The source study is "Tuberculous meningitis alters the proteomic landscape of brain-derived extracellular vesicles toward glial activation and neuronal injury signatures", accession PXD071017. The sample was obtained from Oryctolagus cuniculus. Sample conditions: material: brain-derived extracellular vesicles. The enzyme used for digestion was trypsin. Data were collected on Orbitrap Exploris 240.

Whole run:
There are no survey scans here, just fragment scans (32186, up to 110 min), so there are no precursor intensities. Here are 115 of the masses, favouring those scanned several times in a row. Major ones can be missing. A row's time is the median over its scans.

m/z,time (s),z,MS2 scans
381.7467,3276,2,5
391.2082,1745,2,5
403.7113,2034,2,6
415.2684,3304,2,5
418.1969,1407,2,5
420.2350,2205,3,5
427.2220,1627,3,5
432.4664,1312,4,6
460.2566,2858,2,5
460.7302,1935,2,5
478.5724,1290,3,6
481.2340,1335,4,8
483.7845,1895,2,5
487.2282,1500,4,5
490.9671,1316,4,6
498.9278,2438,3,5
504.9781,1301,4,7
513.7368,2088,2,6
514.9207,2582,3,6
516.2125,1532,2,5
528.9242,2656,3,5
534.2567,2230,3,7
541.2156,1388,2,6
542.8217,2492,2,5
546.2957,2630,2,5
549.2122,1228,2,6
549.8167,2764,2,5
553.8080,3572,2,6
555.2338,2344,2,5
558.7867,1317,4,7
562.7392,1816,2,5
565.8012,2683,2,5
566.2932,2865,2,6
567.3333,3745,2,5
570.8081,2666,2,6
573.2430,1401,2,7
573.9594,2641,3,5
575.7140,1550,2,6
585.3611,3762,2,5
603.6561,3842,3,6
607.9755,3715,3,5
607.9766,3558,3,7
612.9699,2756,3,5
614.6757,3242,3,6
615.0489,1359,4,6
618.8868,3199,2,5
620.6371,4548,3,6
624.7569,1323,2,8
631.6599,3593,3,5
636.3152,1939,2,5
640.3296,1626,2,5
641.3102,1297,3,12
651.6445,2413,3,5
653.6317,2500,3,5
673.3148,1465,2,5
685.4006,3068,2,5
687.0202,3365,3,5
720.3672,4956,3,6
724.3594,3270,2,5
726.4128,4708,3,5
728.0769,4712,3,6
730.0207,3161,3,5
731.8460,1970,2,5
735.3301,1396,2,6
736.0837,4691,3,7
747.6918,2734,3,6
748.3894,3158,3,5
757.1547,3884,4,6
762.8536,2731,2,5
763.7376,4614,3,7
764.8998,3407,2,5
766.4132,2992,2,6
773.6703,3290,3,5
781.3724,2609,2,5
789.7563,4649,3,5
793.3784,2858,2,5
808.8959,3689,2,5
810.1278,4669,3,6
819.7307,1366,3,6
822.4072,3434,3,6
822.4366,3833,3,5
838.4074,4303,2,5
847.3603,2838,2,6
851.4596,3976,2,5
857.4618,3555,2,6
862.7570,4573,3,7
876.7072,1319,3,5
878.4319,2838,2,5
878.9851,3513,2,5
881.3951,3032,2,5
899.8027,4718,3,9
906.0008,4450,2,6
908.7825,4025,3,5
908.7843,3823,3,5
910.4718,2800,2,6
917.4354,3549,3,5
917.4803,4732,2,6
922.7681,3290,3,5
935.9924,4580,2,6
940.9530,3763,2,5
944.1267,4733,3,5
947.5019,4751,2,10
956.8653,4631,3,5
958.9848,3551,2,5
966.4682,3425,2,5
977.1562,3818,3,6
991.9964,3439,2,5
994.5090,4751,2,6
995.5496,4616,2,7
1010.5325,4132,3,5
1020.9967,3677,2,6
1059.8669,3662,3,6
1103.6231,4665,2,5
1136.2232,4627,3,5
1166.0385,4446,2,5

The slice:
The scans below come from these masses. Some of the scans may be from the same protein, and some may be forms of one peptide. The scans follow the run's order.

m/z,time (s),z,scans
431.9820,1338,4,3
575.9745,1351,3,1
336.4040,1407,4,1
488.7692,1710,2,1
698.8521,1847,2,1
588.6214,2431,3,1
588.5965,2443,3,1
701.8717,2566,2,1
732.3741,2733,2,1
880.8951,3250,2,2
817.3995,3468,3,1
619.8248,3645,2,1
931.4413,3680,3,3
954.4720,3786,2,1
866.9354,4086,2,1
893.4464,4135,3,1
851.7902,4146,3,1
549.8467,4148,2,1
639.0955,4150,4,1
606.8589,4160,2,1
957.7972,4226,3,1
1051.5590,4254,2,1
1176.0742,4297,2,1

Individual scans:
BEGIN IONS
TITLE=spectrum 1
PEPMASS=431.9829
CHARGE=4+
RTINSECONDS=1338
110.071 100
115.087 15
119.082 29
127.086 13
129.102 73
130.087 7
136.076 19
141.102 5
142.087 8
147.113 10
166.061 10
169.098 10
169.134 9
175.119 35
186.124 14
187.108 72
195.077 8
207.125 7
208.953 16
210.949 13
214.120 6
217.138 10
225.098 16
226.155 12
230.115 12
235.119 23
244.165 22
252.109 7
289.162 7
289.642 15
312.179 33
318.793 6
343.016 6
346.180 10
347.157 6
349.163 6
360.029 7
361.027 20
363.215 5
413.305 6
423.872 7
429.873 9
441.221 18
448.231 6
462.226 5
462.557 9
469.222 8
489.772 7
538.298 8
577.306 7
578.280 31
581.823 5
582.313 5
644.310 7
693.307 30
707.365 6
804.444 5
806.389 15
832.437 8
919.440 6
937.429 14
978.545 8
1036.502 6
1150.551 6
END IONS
Fragment ions: 110.071 [immonium H], 129.102 [y1-H2O], 130.087 [y1-NH3], 147.113 [y1], 226.155 [y2-H2O], 230.115 [b2], 244.165 [y2], 489.772 [y9²⁺], 538.298 [y10²⁺], 581.823 [y11²⁺], 978.545 [y9]
Call: TQPVHSPPPREPSAPK, probability 90%
Probable second peptide in the scan: DVKPHNVMIDHEHR/4 at m/z 432.47, with 175.119 [y1], 312.179 [y2], 441.221 [y3], 578.280 [y4], 693.307 [y5], 806.389 [y6], 937.429 [y7], 1036.502 [y8], 1150.551 [y9]

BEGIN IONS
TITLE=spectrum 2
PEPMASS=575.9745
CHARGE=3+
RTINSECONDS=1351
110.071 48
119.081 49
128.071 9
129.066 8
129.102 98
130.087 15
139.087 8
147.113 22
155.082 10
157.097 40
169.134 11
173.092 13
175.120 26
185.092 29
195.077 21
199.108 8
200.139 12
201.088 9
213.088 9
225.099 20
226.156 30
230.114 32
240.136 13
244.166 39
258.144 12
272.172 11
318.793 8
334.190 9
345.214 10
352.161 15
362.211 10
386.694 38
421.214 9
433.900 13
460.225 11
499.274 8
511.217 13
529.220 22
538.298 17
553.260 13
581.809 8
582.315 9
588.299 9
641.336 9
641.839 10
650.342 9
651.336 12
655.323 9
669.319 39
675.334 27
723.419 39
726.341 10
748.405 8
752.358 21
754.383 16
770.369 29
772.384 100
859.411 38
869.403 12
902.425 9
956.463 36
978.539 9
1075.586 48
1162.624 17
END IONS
Fragment ions: 110.071 [immonium H], 129.102 [y1-H2O], 130.087 [y1-NH3], 147.113 [y1], 213.088 [b2-NH3], 226.156 [y2-H2O], 230.114 [b2], 244.166 [y2], 334.190 [int PVH], 499.274 [y14³⁺], 538.298 [y10²⁺], 581.809 [y11²⁺], 582.315 [y11²⁺ iso1], 641.336 [y12-H2O²⁺], 641.839 [y12-H2O²⁺ iso1], 650.342 [y12²⁺], 748.405 [y14²⁺], 978.539 [y9], 1075.586 [y10], 1162.624 [y11]
Call: TQPVHSPPPREPSAPK isolated at M+1, probability 90%

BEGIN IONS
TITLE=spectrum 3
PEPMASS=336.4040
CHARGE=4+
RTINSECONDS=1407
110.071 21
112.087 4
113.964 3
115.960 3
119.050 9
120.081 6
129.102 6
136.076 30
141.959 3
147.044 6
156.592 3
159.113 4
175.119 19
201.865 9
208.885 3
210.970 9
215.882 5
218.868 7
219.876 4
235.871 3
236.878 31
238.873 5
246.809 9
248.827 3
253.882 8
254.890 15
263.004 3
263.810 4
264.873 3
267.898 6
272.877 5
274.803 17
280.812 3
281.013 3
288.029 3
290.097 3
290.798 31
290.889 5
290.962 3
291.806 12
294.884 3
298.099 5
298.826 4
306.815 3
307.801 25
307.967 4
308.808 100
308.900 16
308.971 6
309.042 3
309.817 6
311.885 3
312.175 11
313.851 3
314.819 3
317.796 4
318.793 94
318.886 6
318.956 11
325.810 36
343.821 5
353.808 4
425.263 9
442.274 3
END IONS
Fragment ions: 110.071 [immonium H], 112.087 [immonium R-NH3], 120.081 [immonium F], 136.076 [immonium Y], 156.592 [y2²⁺], 175.119 [y1], 312.175 [y2], 425.263 [y3]
Call: C(cam)GYVFC(cam)MLHR, probability 70%

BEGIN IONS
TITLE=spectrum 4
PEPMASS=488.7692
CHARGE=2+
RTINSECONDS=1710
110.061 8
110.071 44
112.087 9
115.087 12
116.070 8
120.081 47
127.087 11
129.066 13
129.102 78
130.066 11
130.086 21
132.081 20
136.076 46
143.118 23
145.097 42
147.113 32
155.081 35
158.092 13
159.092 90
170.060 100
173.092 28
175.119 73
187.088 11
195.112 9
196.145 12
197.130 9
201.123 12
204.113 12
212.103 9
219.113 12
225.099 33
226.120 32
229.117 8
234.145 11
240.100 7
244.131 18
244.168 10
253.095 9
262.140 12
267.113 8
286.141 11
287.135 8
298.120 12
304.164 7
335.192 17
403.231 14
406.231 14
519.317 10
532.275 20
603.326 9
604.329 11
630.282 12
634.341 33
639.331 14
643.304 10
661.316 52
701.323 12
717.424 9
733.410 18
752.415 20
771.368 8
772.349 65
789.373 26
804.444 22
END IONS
Fragment ions: 129.102 [y1-H2O], 130.086 [y1-NH3], 145.097 [a2], 147.113 [y1], 155.081 [b2-H2O], 173.092 [b2], 226.120 [b3-H2O], 234.145 [y2], 244.131 [b3], 286.141 [int AVD], 335.192 [y3], 406.231 [y4], 519.317 [y5], 634.341 [y6], 733.410 [y7], 804.444 [y8]
Call: ATAVDIATSK, probability 99%
Probable second peptide in the scan: WQEEVER/2 at m/z 488.23, with 175.119 [y1], 304.164 [y2], 403.231 [y3], 532.275 [y4], 661.316 [y5], 789.373 [y6]

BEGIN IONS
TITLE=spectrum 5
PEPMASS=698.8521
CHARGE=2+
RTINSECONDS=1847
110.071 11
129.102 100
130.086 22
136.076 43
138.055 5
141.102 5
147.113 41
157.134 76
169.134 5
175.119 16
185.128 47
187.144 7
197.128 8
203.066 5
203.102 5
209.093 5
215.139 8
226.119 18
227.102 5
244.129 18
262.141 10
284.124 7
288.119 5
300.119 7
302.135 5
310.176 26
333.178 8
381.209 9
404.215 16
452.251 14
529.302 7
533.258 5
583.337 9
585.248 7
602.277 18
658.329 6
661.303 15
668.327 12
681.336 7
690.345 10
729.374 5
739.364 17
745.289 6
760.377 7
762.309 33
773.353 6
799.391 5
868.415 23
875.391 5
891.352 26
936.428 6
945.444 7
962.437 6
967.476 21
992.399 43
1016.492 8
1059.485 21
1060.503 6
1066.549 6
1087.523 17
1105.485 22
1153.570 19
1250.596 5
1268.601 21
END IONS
Fragment ions: 129.102 [y1-H2O], 130.086 [y1-NH3], 136.076 [immonium Y], 147.113 [y1], 226.119 [b2-H2O], 227.102 [b2-NH3], 244.129 [b2], 284.124 [int N(deam)SV-H2O], 288.119 [int EAS], 302.135 [int N(deam)SV], 310.176 [y2], 381.209 [y3], 452.251 [y4], 529.302 [b5], 658.329 [b6], 668.327 [y6], 690.345 [prec-NH3²⁺], 729.374 [b7], 739.364 [y7], 799.391 [b8-NH3], 868.415 [y8], 945.444 [b9], 967.476 [y9], 1016.492 [b10], 1066.549 [y10], 1087.523 [b11], 1153.570 [y11], 1250.596 [b12], 1268.601 [y12]
Call: KN(deam)SVVEASEAAYK, probability 99%

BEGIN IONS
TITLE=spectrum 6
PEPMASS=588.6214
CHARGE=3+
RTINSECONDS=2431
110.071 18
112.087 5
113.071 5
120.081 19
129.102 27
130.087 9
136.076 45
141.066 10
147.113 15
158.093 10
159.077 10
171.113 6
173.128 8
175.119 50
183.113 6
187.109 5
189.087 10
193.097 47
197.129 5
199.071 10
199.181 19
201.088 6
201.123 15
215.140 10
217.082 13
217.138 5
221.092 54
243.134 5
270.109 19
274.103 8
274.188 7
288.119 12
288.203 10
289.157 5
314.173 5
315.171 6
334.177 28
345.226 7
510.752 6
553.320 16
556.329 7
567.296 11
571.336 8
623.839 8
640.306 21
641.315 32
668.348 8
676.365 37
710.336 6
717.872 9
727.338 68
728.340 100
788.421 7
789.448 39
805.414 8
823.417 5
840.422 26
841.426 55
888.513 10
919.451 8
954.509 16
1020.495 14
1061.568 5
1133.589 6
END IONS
Fragment ions: 110.071 [immonium H], 112.087 [immonium R-NH3], 158.093 [y1-NH3], 175.119 [y1], 201.088 [b2], 288.203 [y2], 510.752 [y8²⁺], 553.320 [y4], 567.296 [y9²⁺], 623.839 [y10²⁺], 668.348 [y5], 717.872 [y12²⁺], 805.414 [y6], 919.451 [y7], 1020.495 [y8], 1133.589 [y9]
Call: (ac)-ASEGMILTNHDHQIR, probability 99%
Probable second peptide in the scan: GYLISGSSYAR/2 at m/z 587.30, with 221.092 [b2], 334.177 [b3], 640.306 [y6], 727.338 [y7], 840.422 [y8]

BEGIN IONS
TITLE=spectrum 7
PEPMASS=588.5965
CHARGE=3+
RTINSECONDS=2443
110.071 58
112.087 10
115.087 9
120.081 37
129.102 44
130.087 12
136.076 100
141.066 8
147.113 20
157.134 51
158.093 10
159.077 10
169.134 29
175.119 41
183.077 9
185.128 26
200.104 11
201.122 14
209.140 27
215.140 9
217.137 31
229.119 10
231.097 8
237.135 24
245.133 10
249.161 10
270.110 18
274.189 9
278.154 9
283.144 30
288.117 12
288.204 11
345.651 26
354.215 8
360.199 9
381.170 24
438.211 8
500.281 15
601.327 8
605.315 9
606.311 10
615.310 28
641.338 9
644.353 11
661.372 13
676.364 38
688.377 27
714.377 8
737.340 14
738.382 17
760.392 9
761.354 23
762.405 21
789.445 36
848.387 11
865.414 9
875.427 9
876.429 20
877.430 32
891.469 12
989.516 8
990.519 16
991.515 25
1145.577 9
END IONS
Fragment ions: no ion series assigned
Call: unidentified

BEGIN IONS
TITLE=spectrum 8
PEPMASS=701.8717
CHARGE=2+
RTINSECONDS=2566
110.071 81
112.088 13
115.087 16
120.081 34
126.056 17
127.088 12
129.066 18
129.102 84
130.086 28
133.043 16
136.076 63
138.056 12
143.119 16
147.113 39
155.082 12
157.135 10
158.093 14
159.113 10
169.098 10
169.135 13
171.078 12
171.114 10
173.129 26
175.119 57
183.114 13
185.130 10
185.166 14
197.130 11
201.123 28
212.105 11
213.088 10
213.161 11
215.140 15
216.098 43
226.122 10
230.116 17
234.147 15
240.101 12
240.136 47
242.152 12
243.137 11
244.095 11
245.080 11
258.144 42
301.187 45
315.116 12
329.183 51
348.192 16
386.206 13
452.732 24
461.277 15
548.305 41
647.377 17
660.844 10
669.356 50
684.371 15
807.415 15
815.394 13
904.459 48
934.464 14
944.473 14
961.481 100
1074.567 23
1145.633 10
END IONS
Fragment ions: 129.102 [y1-H2O], 130.086 [y1-NH3], 133.043 [immonium C(cam)], 147.113 [y1], 173.129 [a2], 183.114 [b2-H2O], 201.123 [b2], 216.098 [int SGA], 234.147 [y2], 240.136 [b3-H2O], 242.152 [int GAI], 258.144 [b3], 301.187 [a4], 315.116 [int GPC(cam)], 329.183 [b4], 348.192 [y3], 452.732 [y8²⁺], 461.277 [y4], 548.305 [y5], 647.377 [y6], 807.415 [y7], 904.459 [y8], 961.481 [y9], 1074.567 [y10]
Call: ISGAIGPC(cam)VSLNSK, probability 99%

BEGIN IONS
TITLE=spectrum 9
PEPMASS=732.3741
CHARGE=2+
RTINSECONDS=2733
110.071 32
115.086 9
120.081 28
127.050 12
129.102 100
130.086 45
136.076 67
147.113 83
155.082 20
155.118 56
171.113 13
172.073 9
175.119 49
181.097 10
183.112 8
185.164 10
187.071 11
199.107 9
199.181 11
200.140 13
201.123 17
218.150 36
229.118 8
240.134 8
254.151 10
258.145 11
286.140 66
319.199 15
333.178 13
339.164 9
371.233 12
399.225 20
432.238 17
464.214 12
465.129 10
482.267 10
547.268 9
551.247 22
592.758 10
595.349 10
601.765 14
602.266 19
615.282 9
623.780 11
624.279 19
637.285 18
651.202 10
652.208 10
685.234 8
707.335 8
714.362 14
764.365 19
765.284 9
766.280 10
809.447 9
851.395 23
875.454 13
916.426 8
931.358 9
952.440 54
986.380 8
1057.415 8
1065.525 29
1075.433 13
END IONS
Fragment ions: 129.102 [y1-H2O], 130.086 [y1-NH3], 147.113 [y1], 187.071 [b2], 258.145 [a3], 286.140 [b3], 333.178 [y3], 399.225 [b4], 464.214 [y4], 551.247 [y5], 595.349 [b6-H2O], 707.335 [y7], 764.365 [y8], 851.395 [y9], 952.440 [y10], 1065.525 [y11]
Call: ADVIITSGGVSMGEK, probability 99%

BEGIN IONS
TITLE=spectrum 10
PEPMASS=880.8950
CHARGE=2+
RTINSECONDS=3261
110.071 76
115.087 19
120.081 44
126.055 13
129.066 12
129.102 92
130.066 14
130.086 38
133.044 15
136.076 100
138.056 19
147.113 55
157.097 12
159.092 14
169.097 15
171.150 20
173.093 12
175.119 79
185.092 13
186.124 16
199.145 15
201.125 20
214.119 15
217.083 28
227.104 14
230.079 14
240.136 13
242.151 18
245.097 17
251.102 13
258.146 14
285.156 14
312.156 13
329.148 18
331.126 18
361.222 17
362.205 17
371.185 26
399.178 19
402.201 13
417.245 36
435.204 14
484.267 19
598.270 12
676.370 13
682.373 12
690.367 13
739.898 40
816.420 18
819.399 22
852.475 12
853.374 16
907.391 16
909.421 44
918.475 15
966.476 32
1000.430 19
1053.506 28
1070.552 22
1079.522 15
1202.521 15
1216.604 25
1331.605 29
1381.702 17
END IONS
Fragment ions: 120.081 [immonium F], 129.102 [y1-H2O], 130.086 [y1-NH3], 133.044 [immonium C(cam)], 136.076 [immonium Y], 147.113 [y1], 214.119 [int GGV], 217.083 [b2], 230.079 [int DGG], 285.156 [int IGN], 329.148 [int DGGV], 331.126 [b4], 417.245 [y4], 690.367 [y6], 819.399 [y7], 966.476 [y8], 1053.506 [y9], 1331.605 [y11]
Call: TDGGVDYSFEC(cam)IGNVK, probability 99%
Probable second peptide in the scan: GFGHIGIAVPDVYGAC(cam)K/2 at m/z 880.95, with 399.178 [b4], 435.204 [y4], 598.270 [y5], 682.373 [b7], 852.475 [b9], 909.421 [y8], 1079.522 [y10]

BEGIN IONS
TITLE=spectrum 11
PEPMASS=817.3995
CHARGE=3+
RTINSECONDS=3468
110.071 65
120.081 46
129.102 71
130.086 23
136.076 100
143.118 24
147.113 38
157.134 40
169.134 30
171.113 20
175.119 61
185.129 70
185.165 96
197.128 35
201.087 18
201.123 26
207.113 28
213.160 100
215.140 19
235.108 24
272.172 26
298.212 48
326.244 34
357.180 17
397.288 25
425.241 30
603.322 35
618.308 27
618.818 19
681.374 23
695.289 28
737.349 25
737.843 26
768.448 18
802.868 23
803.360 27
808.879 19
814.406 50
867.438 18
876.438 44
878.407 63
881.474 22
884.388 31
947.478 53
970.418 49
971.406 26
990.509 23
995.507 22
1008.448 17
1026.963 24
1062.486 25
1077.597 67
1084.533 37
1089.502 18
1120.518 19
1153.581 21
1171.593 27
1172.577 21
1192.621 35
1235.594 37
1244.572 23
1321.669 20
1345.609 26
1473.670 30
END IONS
Fragment ions: no ion series assigned
Call: none found

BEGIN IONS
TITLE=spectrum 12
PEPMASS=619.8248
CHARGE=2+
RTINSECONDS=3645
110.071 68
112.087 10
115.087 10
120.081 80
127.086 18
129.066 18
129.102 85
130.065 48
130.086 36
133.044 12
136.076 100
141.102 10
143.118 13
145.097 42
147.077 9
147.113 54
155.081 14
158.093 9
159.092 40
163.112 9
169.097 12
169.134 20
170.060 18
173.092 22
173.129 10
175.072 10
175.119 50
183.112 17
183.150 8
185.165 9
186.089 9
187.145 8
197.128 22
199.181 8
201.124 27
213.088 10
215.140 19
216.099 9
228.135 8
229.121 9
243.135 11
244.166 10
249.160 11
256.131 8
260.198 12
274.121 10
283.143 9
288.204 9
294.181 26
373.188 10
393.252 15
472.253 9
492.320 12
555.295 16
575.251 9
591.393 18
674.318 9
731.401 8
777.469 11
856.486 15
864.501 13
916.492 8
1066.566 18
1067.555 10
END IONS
Fragment ions: 112.087 [immonium R-NH3], 158.093 [y1-NH3], 175.119 [y1]
Call: EGTPPPPPPPPR, probability 60%; else WSTSFLQTLR, probability 5%

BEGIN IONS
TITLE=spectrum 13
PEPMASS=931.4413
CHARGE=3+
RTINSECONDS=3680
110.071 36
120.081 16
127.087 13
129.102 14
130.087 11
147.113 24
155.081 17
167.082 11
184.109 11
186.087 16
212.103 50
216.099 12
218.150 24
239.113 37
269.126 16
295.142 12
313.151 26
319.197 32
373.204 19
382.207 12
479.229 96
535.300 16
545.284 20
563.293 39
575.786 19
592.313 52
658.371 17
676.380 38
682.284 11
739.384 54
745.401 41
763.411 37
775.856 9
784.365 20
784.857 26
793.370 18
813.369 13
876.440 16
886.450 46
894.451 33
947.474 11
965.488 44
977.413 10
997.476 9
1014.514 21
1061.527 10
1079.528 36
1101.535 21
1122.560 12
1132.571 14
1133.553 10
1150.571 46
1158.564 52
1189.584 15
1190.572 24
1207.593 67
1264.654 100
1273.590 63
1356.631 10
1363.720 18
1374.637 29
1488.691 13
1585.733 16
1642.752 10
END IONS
Fragment ions: no ion series assigned
Call: none found

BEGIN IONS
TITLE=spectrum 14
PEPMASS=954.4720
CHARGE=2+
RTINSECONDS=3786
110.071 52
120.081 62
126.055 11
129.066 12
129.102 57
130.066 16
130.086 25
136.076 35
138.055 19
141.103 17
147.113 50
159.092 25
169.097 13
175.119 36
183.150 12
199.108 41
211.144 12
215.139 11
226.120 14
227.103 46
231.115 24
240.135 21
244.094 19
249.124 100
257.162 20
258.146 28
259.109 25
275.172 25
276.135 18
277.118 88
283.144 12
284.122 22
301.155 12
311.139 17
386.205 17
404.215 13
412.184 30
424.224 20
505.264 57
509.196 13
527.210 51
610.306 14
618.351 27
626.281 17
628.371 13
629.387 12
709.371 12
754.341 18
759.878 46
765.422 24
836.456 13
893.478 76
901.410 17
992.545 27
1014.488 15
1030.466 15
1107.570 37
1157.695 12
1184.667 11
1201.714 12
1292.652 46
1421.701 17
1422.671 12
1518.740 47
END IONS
Fragment ions: 120.081 [immonium F], 129.066 [int GA], 129.102 [y1-H2O], 130.086 [y1-NH3], 147.113 [y1], 183.150 [int LP-CO], 199.108 [int PE-CO], 211.144 [int LP], 215.139 [int IT], 227.103 [int PE], 244.094 [int QD], 249.124 [a2], 257.162 [y2-H2O], 258.146 [y2-NH3], 259.109 [b2-H2O], 275.172 [y2], 276.135 [int GAF], 277.118 [b2], 386.205 [y3-H2O], 404.215 [y3], 412.184 [int PEGQ], 505.264 [y4], 527.210 [int PEGQD], 618.351 [y5], 626.281 [int PEGQDV], 759.878 [y14²⁺], 765.422 [y6], 836.456 [y7], 893.478 [y8], 992.545 [y9], 1107.570 [y10], 1292.652 [y12], 1421.701 [y13], 1518.740 [y14]
Call: EFLPEGQDVGAFITEQK, probability 99%

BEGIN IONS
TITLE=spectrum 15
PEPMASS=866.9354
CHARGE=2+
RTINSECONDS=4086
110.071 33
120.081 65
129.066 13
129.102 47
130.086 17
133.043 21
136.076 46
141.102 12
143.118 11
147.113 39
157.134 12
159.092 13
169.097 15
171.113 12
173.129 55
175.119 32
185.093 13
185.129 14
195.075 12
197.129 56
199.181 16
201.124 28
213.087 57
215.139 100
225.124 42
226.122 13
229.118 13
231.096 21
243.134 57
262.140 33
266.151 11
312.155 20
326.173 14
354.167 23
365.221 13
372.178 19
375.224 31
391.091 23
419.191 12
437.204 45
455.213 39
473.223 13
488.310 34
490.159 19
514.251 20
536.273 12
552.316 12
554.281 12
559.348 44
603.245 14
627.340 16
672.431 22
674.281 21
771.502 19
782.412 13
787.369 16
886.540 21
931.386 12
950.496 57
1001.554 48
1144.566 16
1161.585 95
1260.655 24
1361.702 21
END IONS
Fragment ions: 129.102 [y1-H2O], 130.086 [y1-NH3], 133.043 [immonium C(cam)], 147.113 [y1], 157.134 [int LA-CO], 173.129 [int TV-CO], 185.129 [int LA], 201.124 [int TV], 215.139 [a2], 225.124 [b2-H2O], 229.118 [int LD], 243.134 [b2], 262.140 [y2], 354.167 [b3-H2O], 372.178 [b3], 375.224 [y3], 391.091 [int C(cam)N(deam)D], 455.213 [b4-H2O], 473.223 [b4], 488.310 [y4], 490.159 [int VC(cam)N(deam)D], 554.281 [b5-H2O], 559.348 [y5], 672.431 [y6], 771.502 [y7], 1001.554 [y9], 1144.566 [y10-NH3], 1161.585 [y10], 1260.655 [y11], 1361.702 [y12]
Call: ELETVC(cam)N(deam)DVLALLDK, probability 98%

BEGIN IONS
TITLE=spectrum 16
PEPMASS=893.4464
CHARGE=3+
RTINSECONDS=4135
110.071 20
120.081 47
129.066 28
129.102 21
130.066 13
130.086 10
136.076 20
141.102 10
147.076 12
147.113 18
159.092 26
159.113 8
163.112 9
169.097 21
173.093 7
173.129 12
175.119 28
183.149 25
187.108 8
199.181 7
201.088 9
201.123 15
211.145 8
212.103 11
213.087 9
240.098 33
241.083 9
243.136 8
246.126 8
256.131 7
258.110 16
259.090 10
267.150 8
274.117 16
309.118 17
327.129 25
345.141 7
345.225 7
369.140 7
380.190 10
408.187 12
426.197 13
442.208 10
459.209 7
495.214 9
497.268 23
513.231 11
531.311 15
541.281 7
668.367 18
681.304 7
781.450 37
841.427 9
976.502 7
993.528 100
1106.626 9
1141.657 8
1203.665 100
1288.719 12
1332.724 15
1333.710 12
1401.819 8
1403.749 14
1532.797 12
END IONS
Fragment ions: no ion series assigned
Call: none found

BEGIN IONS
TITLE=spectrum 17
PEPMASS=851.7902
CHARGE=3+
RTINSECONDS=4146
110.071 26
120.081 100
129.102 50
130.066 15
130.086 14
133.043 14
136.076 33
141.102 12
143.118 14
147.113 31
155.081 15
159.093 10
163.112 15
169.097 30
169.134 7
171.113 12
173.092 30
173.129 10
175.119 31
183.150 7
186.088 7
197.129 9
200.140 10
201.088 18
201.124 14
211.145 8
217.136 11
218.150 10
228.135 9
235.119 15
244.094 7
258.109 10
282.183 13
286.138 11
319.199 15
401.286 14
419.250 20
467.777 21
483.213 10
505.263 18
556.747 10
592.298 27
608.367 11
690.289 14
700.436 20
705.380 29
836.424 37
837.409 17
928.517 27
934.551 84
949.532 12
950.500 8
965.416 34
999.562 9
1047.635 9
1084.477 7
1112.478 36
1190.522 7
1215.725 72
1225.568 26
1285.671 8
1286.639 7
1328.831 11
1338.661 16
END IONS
Fragment ions: 110.071 [immonium H], 120.081 [immonium F], 133.043 [immonium C(cam)], 169.097 [b2-NH3], 175.119 [y1], 183.150 [int LP-CO], 211.145 [int LP], 235.119 [int PH], 258.109 [int QE], 282.183 [int LPA], 401.286 [y3], 419.250 [y7²⁺], 467.777 [y8²⁺], 483.213 [b8²⁺], 556.747 [b9²⁺], 608.367 [y11²⁺], 690.289 [b6], 700.436 [y6], 934.551 [y8], 965.416 [b8], 1047.635 [y9], 1112.478 [b9], 1215.725 [y11], 1225.568 [b10], 1338.661 [b11]
Call: KGSQEC(cam)FQFILPALPHAIDLLR, probability 99%

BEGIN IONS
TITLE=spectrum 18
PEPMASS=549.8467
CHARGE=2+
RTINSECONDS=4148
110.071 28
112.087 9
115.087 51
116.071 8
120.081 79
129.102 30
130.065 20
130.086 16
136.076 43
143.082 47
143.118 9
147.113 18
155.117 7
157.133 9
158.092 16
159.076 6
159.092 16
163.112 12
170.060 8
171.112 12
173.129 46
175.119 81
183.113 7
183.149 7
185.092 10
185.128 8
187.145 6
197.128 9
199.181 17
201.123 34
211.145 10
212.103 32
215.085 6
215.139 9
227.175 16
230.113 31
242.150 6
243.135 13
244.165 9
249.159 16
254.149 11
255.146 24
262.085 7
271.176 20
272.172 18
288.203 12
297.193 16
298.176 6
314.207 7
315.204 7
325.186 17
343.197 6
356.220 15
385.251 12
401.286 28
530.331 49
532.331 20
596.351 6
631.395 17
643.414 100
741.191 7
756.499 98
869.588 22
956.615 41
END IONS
Fragment ions: 112.087 [immonium R-NH3], 115.087 [a2], 143.082 [b2], 158.092 [y1-NH3], 159.076 [int AS], 173.129 [int SL-CO], 175.119 [y1], 183.113 [int SL-H2O], 199.181 [int LL-CO], 201.123 [int SL], 212.103 [b3-H2O], 215.139 [int LE-CO], 227.175 [int LL], 230.113 [b3], 243.135 [int LE], 271.176 [y2-NH3], 288.203 [y2], 314.207 [int SLL], 315.204 [a4], 325.186 [b4-H2O], 343.197 [b4], 356.220 [int LLE], 401.286 [y3], 530.331 [y4], 643.414 [y5], 756.499 [y6], 869.588 [y7], 956.615 [y8]
Call: AASLLLEILR, probability 99%

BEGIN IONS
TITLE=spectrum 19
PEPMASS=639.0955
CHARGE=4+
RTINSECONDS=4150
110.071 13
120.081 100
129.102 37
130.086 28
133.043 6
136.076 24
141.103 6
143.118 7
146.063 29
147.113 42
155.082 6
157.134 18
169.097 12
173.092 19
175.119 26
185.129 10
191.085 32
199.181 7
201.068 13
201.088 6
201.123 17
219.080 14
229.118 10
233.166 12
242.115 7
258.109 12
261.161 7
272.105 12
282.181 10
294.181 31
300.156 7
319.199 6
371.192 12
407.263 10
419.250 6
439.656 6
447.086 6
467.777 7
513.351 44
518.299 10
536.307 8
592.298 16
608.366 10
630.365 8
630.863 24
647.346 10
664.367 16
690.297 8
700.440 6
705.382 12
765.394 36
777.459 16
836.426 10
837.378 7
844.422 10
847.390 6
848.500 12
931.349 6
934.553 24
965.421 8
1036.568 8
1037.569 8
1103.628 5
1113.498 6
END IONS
Same neutral mass as scan 17, in a different charge state and at about the same time. Shared peaks include scan 17's b6, b8, y1, y6, y7²⁺, y8, y8²⁺ and y11²⁺.
Fragment ions: 110.071 [immonium H], 120.081 [immonium F], 133.043 [immonium C(cam)], 169.097 [b2-NH3], 175.119 [y1], 282.181 [int LPA], 300.156 [int AID], 419.250 [y7²⁺], 467.777 [y8²⁺], 608.366 [y11²⁺], 690.297 [b6], 700.440 [y6], 934.553 [y8], 965.421 [b8]
Call: KGSQEC(cam)FQFILPALPHAIDLLR, probability 90%

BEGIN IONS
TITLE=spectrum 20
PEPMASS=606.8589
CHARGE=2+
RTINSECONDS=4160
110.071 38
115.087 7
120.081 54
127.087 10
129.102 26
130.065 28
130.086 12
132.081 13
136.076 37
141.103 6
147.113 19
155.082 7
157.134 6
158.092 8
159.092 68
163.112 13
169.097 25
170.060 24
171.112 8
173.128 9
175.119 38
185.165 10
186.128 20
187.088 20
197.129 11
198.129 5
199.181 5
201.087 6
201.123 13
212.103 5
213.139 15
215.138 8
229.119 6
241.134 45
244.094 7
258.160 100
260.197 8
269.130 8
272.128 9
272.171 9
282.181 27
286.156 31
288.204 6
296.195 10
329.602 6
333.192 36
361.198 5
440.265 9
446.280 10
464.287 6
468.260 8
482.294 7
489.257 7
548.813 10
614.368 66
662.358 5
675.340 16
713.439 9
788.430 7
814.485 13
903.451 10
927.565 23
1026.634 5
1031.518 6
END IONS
Fragment ions: 129.102 [y1-H2O], 130.086 [y1-NH3], 147.113 [y1], 159.092 [immonium W], 258.160 [a2], 282.181 [int PAI], 286.156 [b2], 333.192 [y2], 446.280 [y3], 464.287 [y8²⁺], 468.260 [int PAIW], 614.368 [y5], 713.439 [y6], 814.485 [y7], 927.565 [y8], 1026.634 [y9]
Call: WVITVPAIWK, probability 99%

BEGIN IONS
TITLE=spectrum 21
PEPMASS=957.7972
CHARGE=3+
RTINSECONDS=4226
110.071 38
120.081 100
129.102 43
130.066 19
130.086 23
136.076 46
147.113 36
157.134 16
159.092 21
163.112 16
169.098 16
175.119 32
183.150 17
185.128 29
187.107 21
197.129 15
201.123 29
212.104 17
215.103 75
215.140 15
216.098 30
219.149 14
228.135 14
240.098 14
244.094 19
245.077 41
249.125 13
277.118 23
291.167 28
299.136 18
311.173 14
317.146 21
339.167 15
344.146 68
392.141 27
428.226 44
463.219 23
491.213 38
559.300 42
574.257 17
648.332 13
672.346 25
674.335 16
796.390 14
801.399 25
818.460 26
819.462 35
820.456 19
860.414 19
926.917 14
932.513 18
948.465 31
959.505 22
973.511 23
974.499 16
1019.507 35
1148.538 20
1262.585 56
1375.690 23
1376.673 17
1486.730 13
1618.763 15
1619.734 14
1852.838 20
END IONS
Fragment ions: 110.071 [immonium H], 120.081 [immonium F], 129.102 [y1-H2O], 130.086 [y1-NH3], 147.113 [y1], 187.107 [a2], 197.129 [int TL-H2O], 201.123 [int VT], 215.103 [b2], 215.140 [int TL], 216.098 [int TN], 228.135 [int IN], 244.094 [int DQ], 245.077 [int DE], 249.125 [int EF-CO], 277.118 [int EF], 291.167 [y3], 299.136 [int TNT-H2O], 317.146 [int TNT], 344.146 [b3], 428.226 [y4], 463.219 [a4], 491.213 [b4], 672.346 [y6], 801.399 [y7], 926.917 [y16²⁺], 948.465 [y8], 1019.507 [b9], 1148.538 [y10], 1262.585 [y11], 1375.690 [y12], 1618.763 [y14], 1852.838 [b16]
Call: VDEFVTNTLSFDQINEAFELMHSGK, probability 90%

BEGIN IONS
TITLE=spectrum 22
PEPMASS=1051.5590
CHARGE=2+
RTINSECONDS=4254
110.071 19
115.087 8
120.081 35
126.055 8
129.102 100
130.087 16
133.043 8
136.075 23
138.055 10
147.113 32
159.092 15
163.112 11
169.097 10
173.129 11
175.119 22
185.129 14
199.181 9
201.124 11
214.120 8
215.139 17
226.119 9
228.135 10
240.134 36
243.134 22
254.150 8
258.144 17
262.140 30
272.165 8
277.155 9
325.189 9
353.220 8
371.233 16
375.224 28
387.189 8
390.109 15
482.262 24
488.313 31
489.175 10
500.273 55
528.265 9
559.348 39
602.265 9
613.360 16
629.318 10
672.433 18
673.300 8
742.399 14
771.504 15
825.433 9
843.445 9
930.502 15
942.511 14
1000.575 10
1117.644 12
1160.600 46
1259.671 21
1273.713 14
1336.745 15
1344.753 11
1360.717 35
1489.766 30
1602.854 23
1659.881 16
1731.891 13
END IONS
Relative to scan 15, this peptide measures about 369.25 Da heavier. Shared peaks include that scan's y1, y2, y3, y4, y5, y6 and y7.
Fragment ions: 129.102 [y1-H2O], 130.087 [y1-NH3], 133.043 [immonium C(cam)], 147.113 [y1], 173.129 [int TV-CO], 185.129 [int LA], 201.124 [int TV], 215.139 [a2], 240.134 [int EK-H2O], 243.134 [b2], 258.144 [int EK], 262.140 [y2], 353.220 [b3-H2O], 371.233 [b3], 375.224 [y3], 387.189 [int EKE], 390.109 [int C(cam)ND], 482.262 [b4-H2O], 488.313 [y4], 489.175 [int VC(cam)ND], 500.273 [b4], 559.348 [y5], 613.360 [b5], 672.433 [y6], 742.399 [b6], 771.504 [y7], 825.433 [b7-H2O], 843.445 [b7], 930.502 [y16²⁺], 942.511 [b8], 1000.575 [y9], 1160.600 [y10], 1259.671 [y11], 1360.717 [y12], 1489.766 [y13], 1602.854 [y14], 1731.891 [y15]
Call: IEKELETVC(cam)NDVLALLDK, probability 99%

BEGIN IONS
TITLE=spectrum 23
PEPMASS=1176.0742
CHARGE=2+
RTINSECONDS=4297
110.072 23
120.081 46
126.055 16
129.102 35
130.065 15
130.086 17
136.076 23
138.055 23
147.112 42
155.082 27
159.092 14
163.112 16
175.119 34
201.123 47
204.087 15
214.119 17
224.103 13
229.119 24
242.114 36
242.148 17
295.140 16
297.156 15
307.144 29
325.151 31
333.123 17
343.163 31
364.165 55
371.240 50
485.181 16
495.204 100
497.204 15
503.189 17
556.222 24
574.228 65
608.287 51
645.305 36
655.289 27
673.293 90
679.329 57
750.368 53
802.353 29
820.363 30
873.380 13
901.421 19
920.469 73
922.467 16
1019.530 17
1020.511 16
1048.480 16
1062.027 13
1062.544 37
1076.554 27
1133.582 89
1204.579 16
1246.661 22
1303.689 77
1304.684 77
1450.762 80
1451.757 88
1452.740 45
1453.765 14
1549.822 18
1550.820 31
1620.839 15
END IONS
Fragment ions: 120.081 [immonium F], 129.102 [y1-H2O], 130.086 [y1-NH3], 147.112 [y1], 155.082 [int PG], 201.123 [a2], 214.119 [int GGV], 224.103 [int PGS-H2O], 229.119 [b2], 242.114 [int PGS], 242.148 [int GLA], 307.144 [y2], 333.123 [int TC(cam)A], 343.163 [int PGST], 364.165 [y3], 495.204 [y4], 503.189 [int PGSTC(cam)], 574.228 [int PGSTC(cam)A], 608.287 [y5], 679.329 [y6], 750.368 [y7], 802.353 [b8], 901.421 [b9], 920.469 [y9], 1019.530 [y10], 1048.480 [b10], 1062.027 [y22²⁺], 1076.554 [y11], 1133.582 [y12], 1246.661 [y13], 1303.689 [y14], 1304.684 [y14 iso1], 1450.762 [y15], 1451.757 [y15 iso1], 1549.822 [y16], 1550.820 [y16 iso1], 1620.839 [y17]
Call: VEPGSTC(cam)AVFGLGGVGLAAIMGC(cam)K, probability 90%

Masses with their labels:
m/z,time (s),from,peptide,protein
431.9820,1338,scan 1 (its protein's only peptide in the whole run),TQPVHSPPPREPSAPK,NCAM1 (rests on one peptide)
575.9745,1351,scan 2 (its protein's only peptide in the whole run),TQPVHSPPPREPSAPK isolated at M+1,NCAM1 (rests on one peptide)
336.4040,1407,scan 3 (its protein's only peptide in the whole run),C(cam)GYVFC(cam)MLHR (uncertain),"ZFAND3, if the peptide is right (rests on one peptide)"
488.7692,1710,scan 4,ATAVDIATSK,HSPA12A
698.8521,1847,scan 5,KN(deam)SVVEASEAAYK,YWHAH
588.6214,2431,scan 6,(ac)-ASEGMILTNHDHQIR,GPHN
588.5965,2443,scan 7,not assigned,-
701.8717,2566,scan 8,ISGAIGPC(cam)VSLNSK,SEC23A
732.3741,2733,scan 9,ADVIITSGGVSMGEK,GPHN
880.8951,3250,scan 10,TDGGVDYSFEC(cam)IGNVK,ADH5
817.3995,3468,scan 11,not assigned,-
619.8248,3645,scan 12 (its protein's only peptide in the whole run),EGTPPPPPPPPR (uncertain),"NCOR2, if the peptide is right (rests on one peptide)"
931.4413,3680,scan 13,not assigned,-
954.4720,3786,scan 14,EFLPEGQDVGAFITEQK,a variant or close relative of EIF4G1
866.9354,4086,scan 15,ELETVC(cam)N(deam)DVLALLDK,YWHAH
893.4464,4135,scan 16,not assigned,-
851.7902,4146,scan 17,KGSQEC(cam)FQFILPALPHAIDLLR,GPHN
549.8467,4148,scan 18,AASLLLEILR,EIF4G1
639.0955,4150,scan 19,KGSQEC(cam)FQFILPALPHAIDLLR,GPHN
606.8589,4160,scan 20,WVITVPAIWK,HSPA12A
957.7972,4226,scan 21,VDEFVTNTLSFDQINEAFELMHSGK,ADH5
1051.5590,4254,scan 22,IEKELETVC(cam)NDVLALLDK,YWHAH
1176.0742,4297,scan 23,VEPGSTC(cam)AVFGLGGVGLAAIMGC(cam)K,ADH5

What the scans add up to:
- Scans 4 and 20: 2 peptides of Heat shock 70 kDa protein 12A (HSPA12A, A0A5F9C155). These scans cover residues 224-233 and 680-689 of its 700 residues.
- Scans 5, 15 and 22: 3 peptides of Tyrosine 3-monooxygenase/tryptophan 5-monooxygenase activation protein eta (YWHAH, B7NZM8). These scans cover residues 89-106 and 143-155 of its 246 residues.
- Scans 6, 9, 17 and 19: 3 peptides of Gephyrin (GPHN, A0A5F9D9E8). These scans cover residues 2-16, 130-151 and 579-593 of its 750 residues.
- Scans 10, 21 and 23: 3 peptides of Alcohol dehydrogenase class-3 (ADH5, O19053). These scans cover residues 189-212, 258-273 and 342-366 of its 374 residues.
- Scans 14 and 18: 2 peptides of Eukaryotic translation initiation factor 4 gamma 1 (EIF4G1, P41110) or of its close relatives.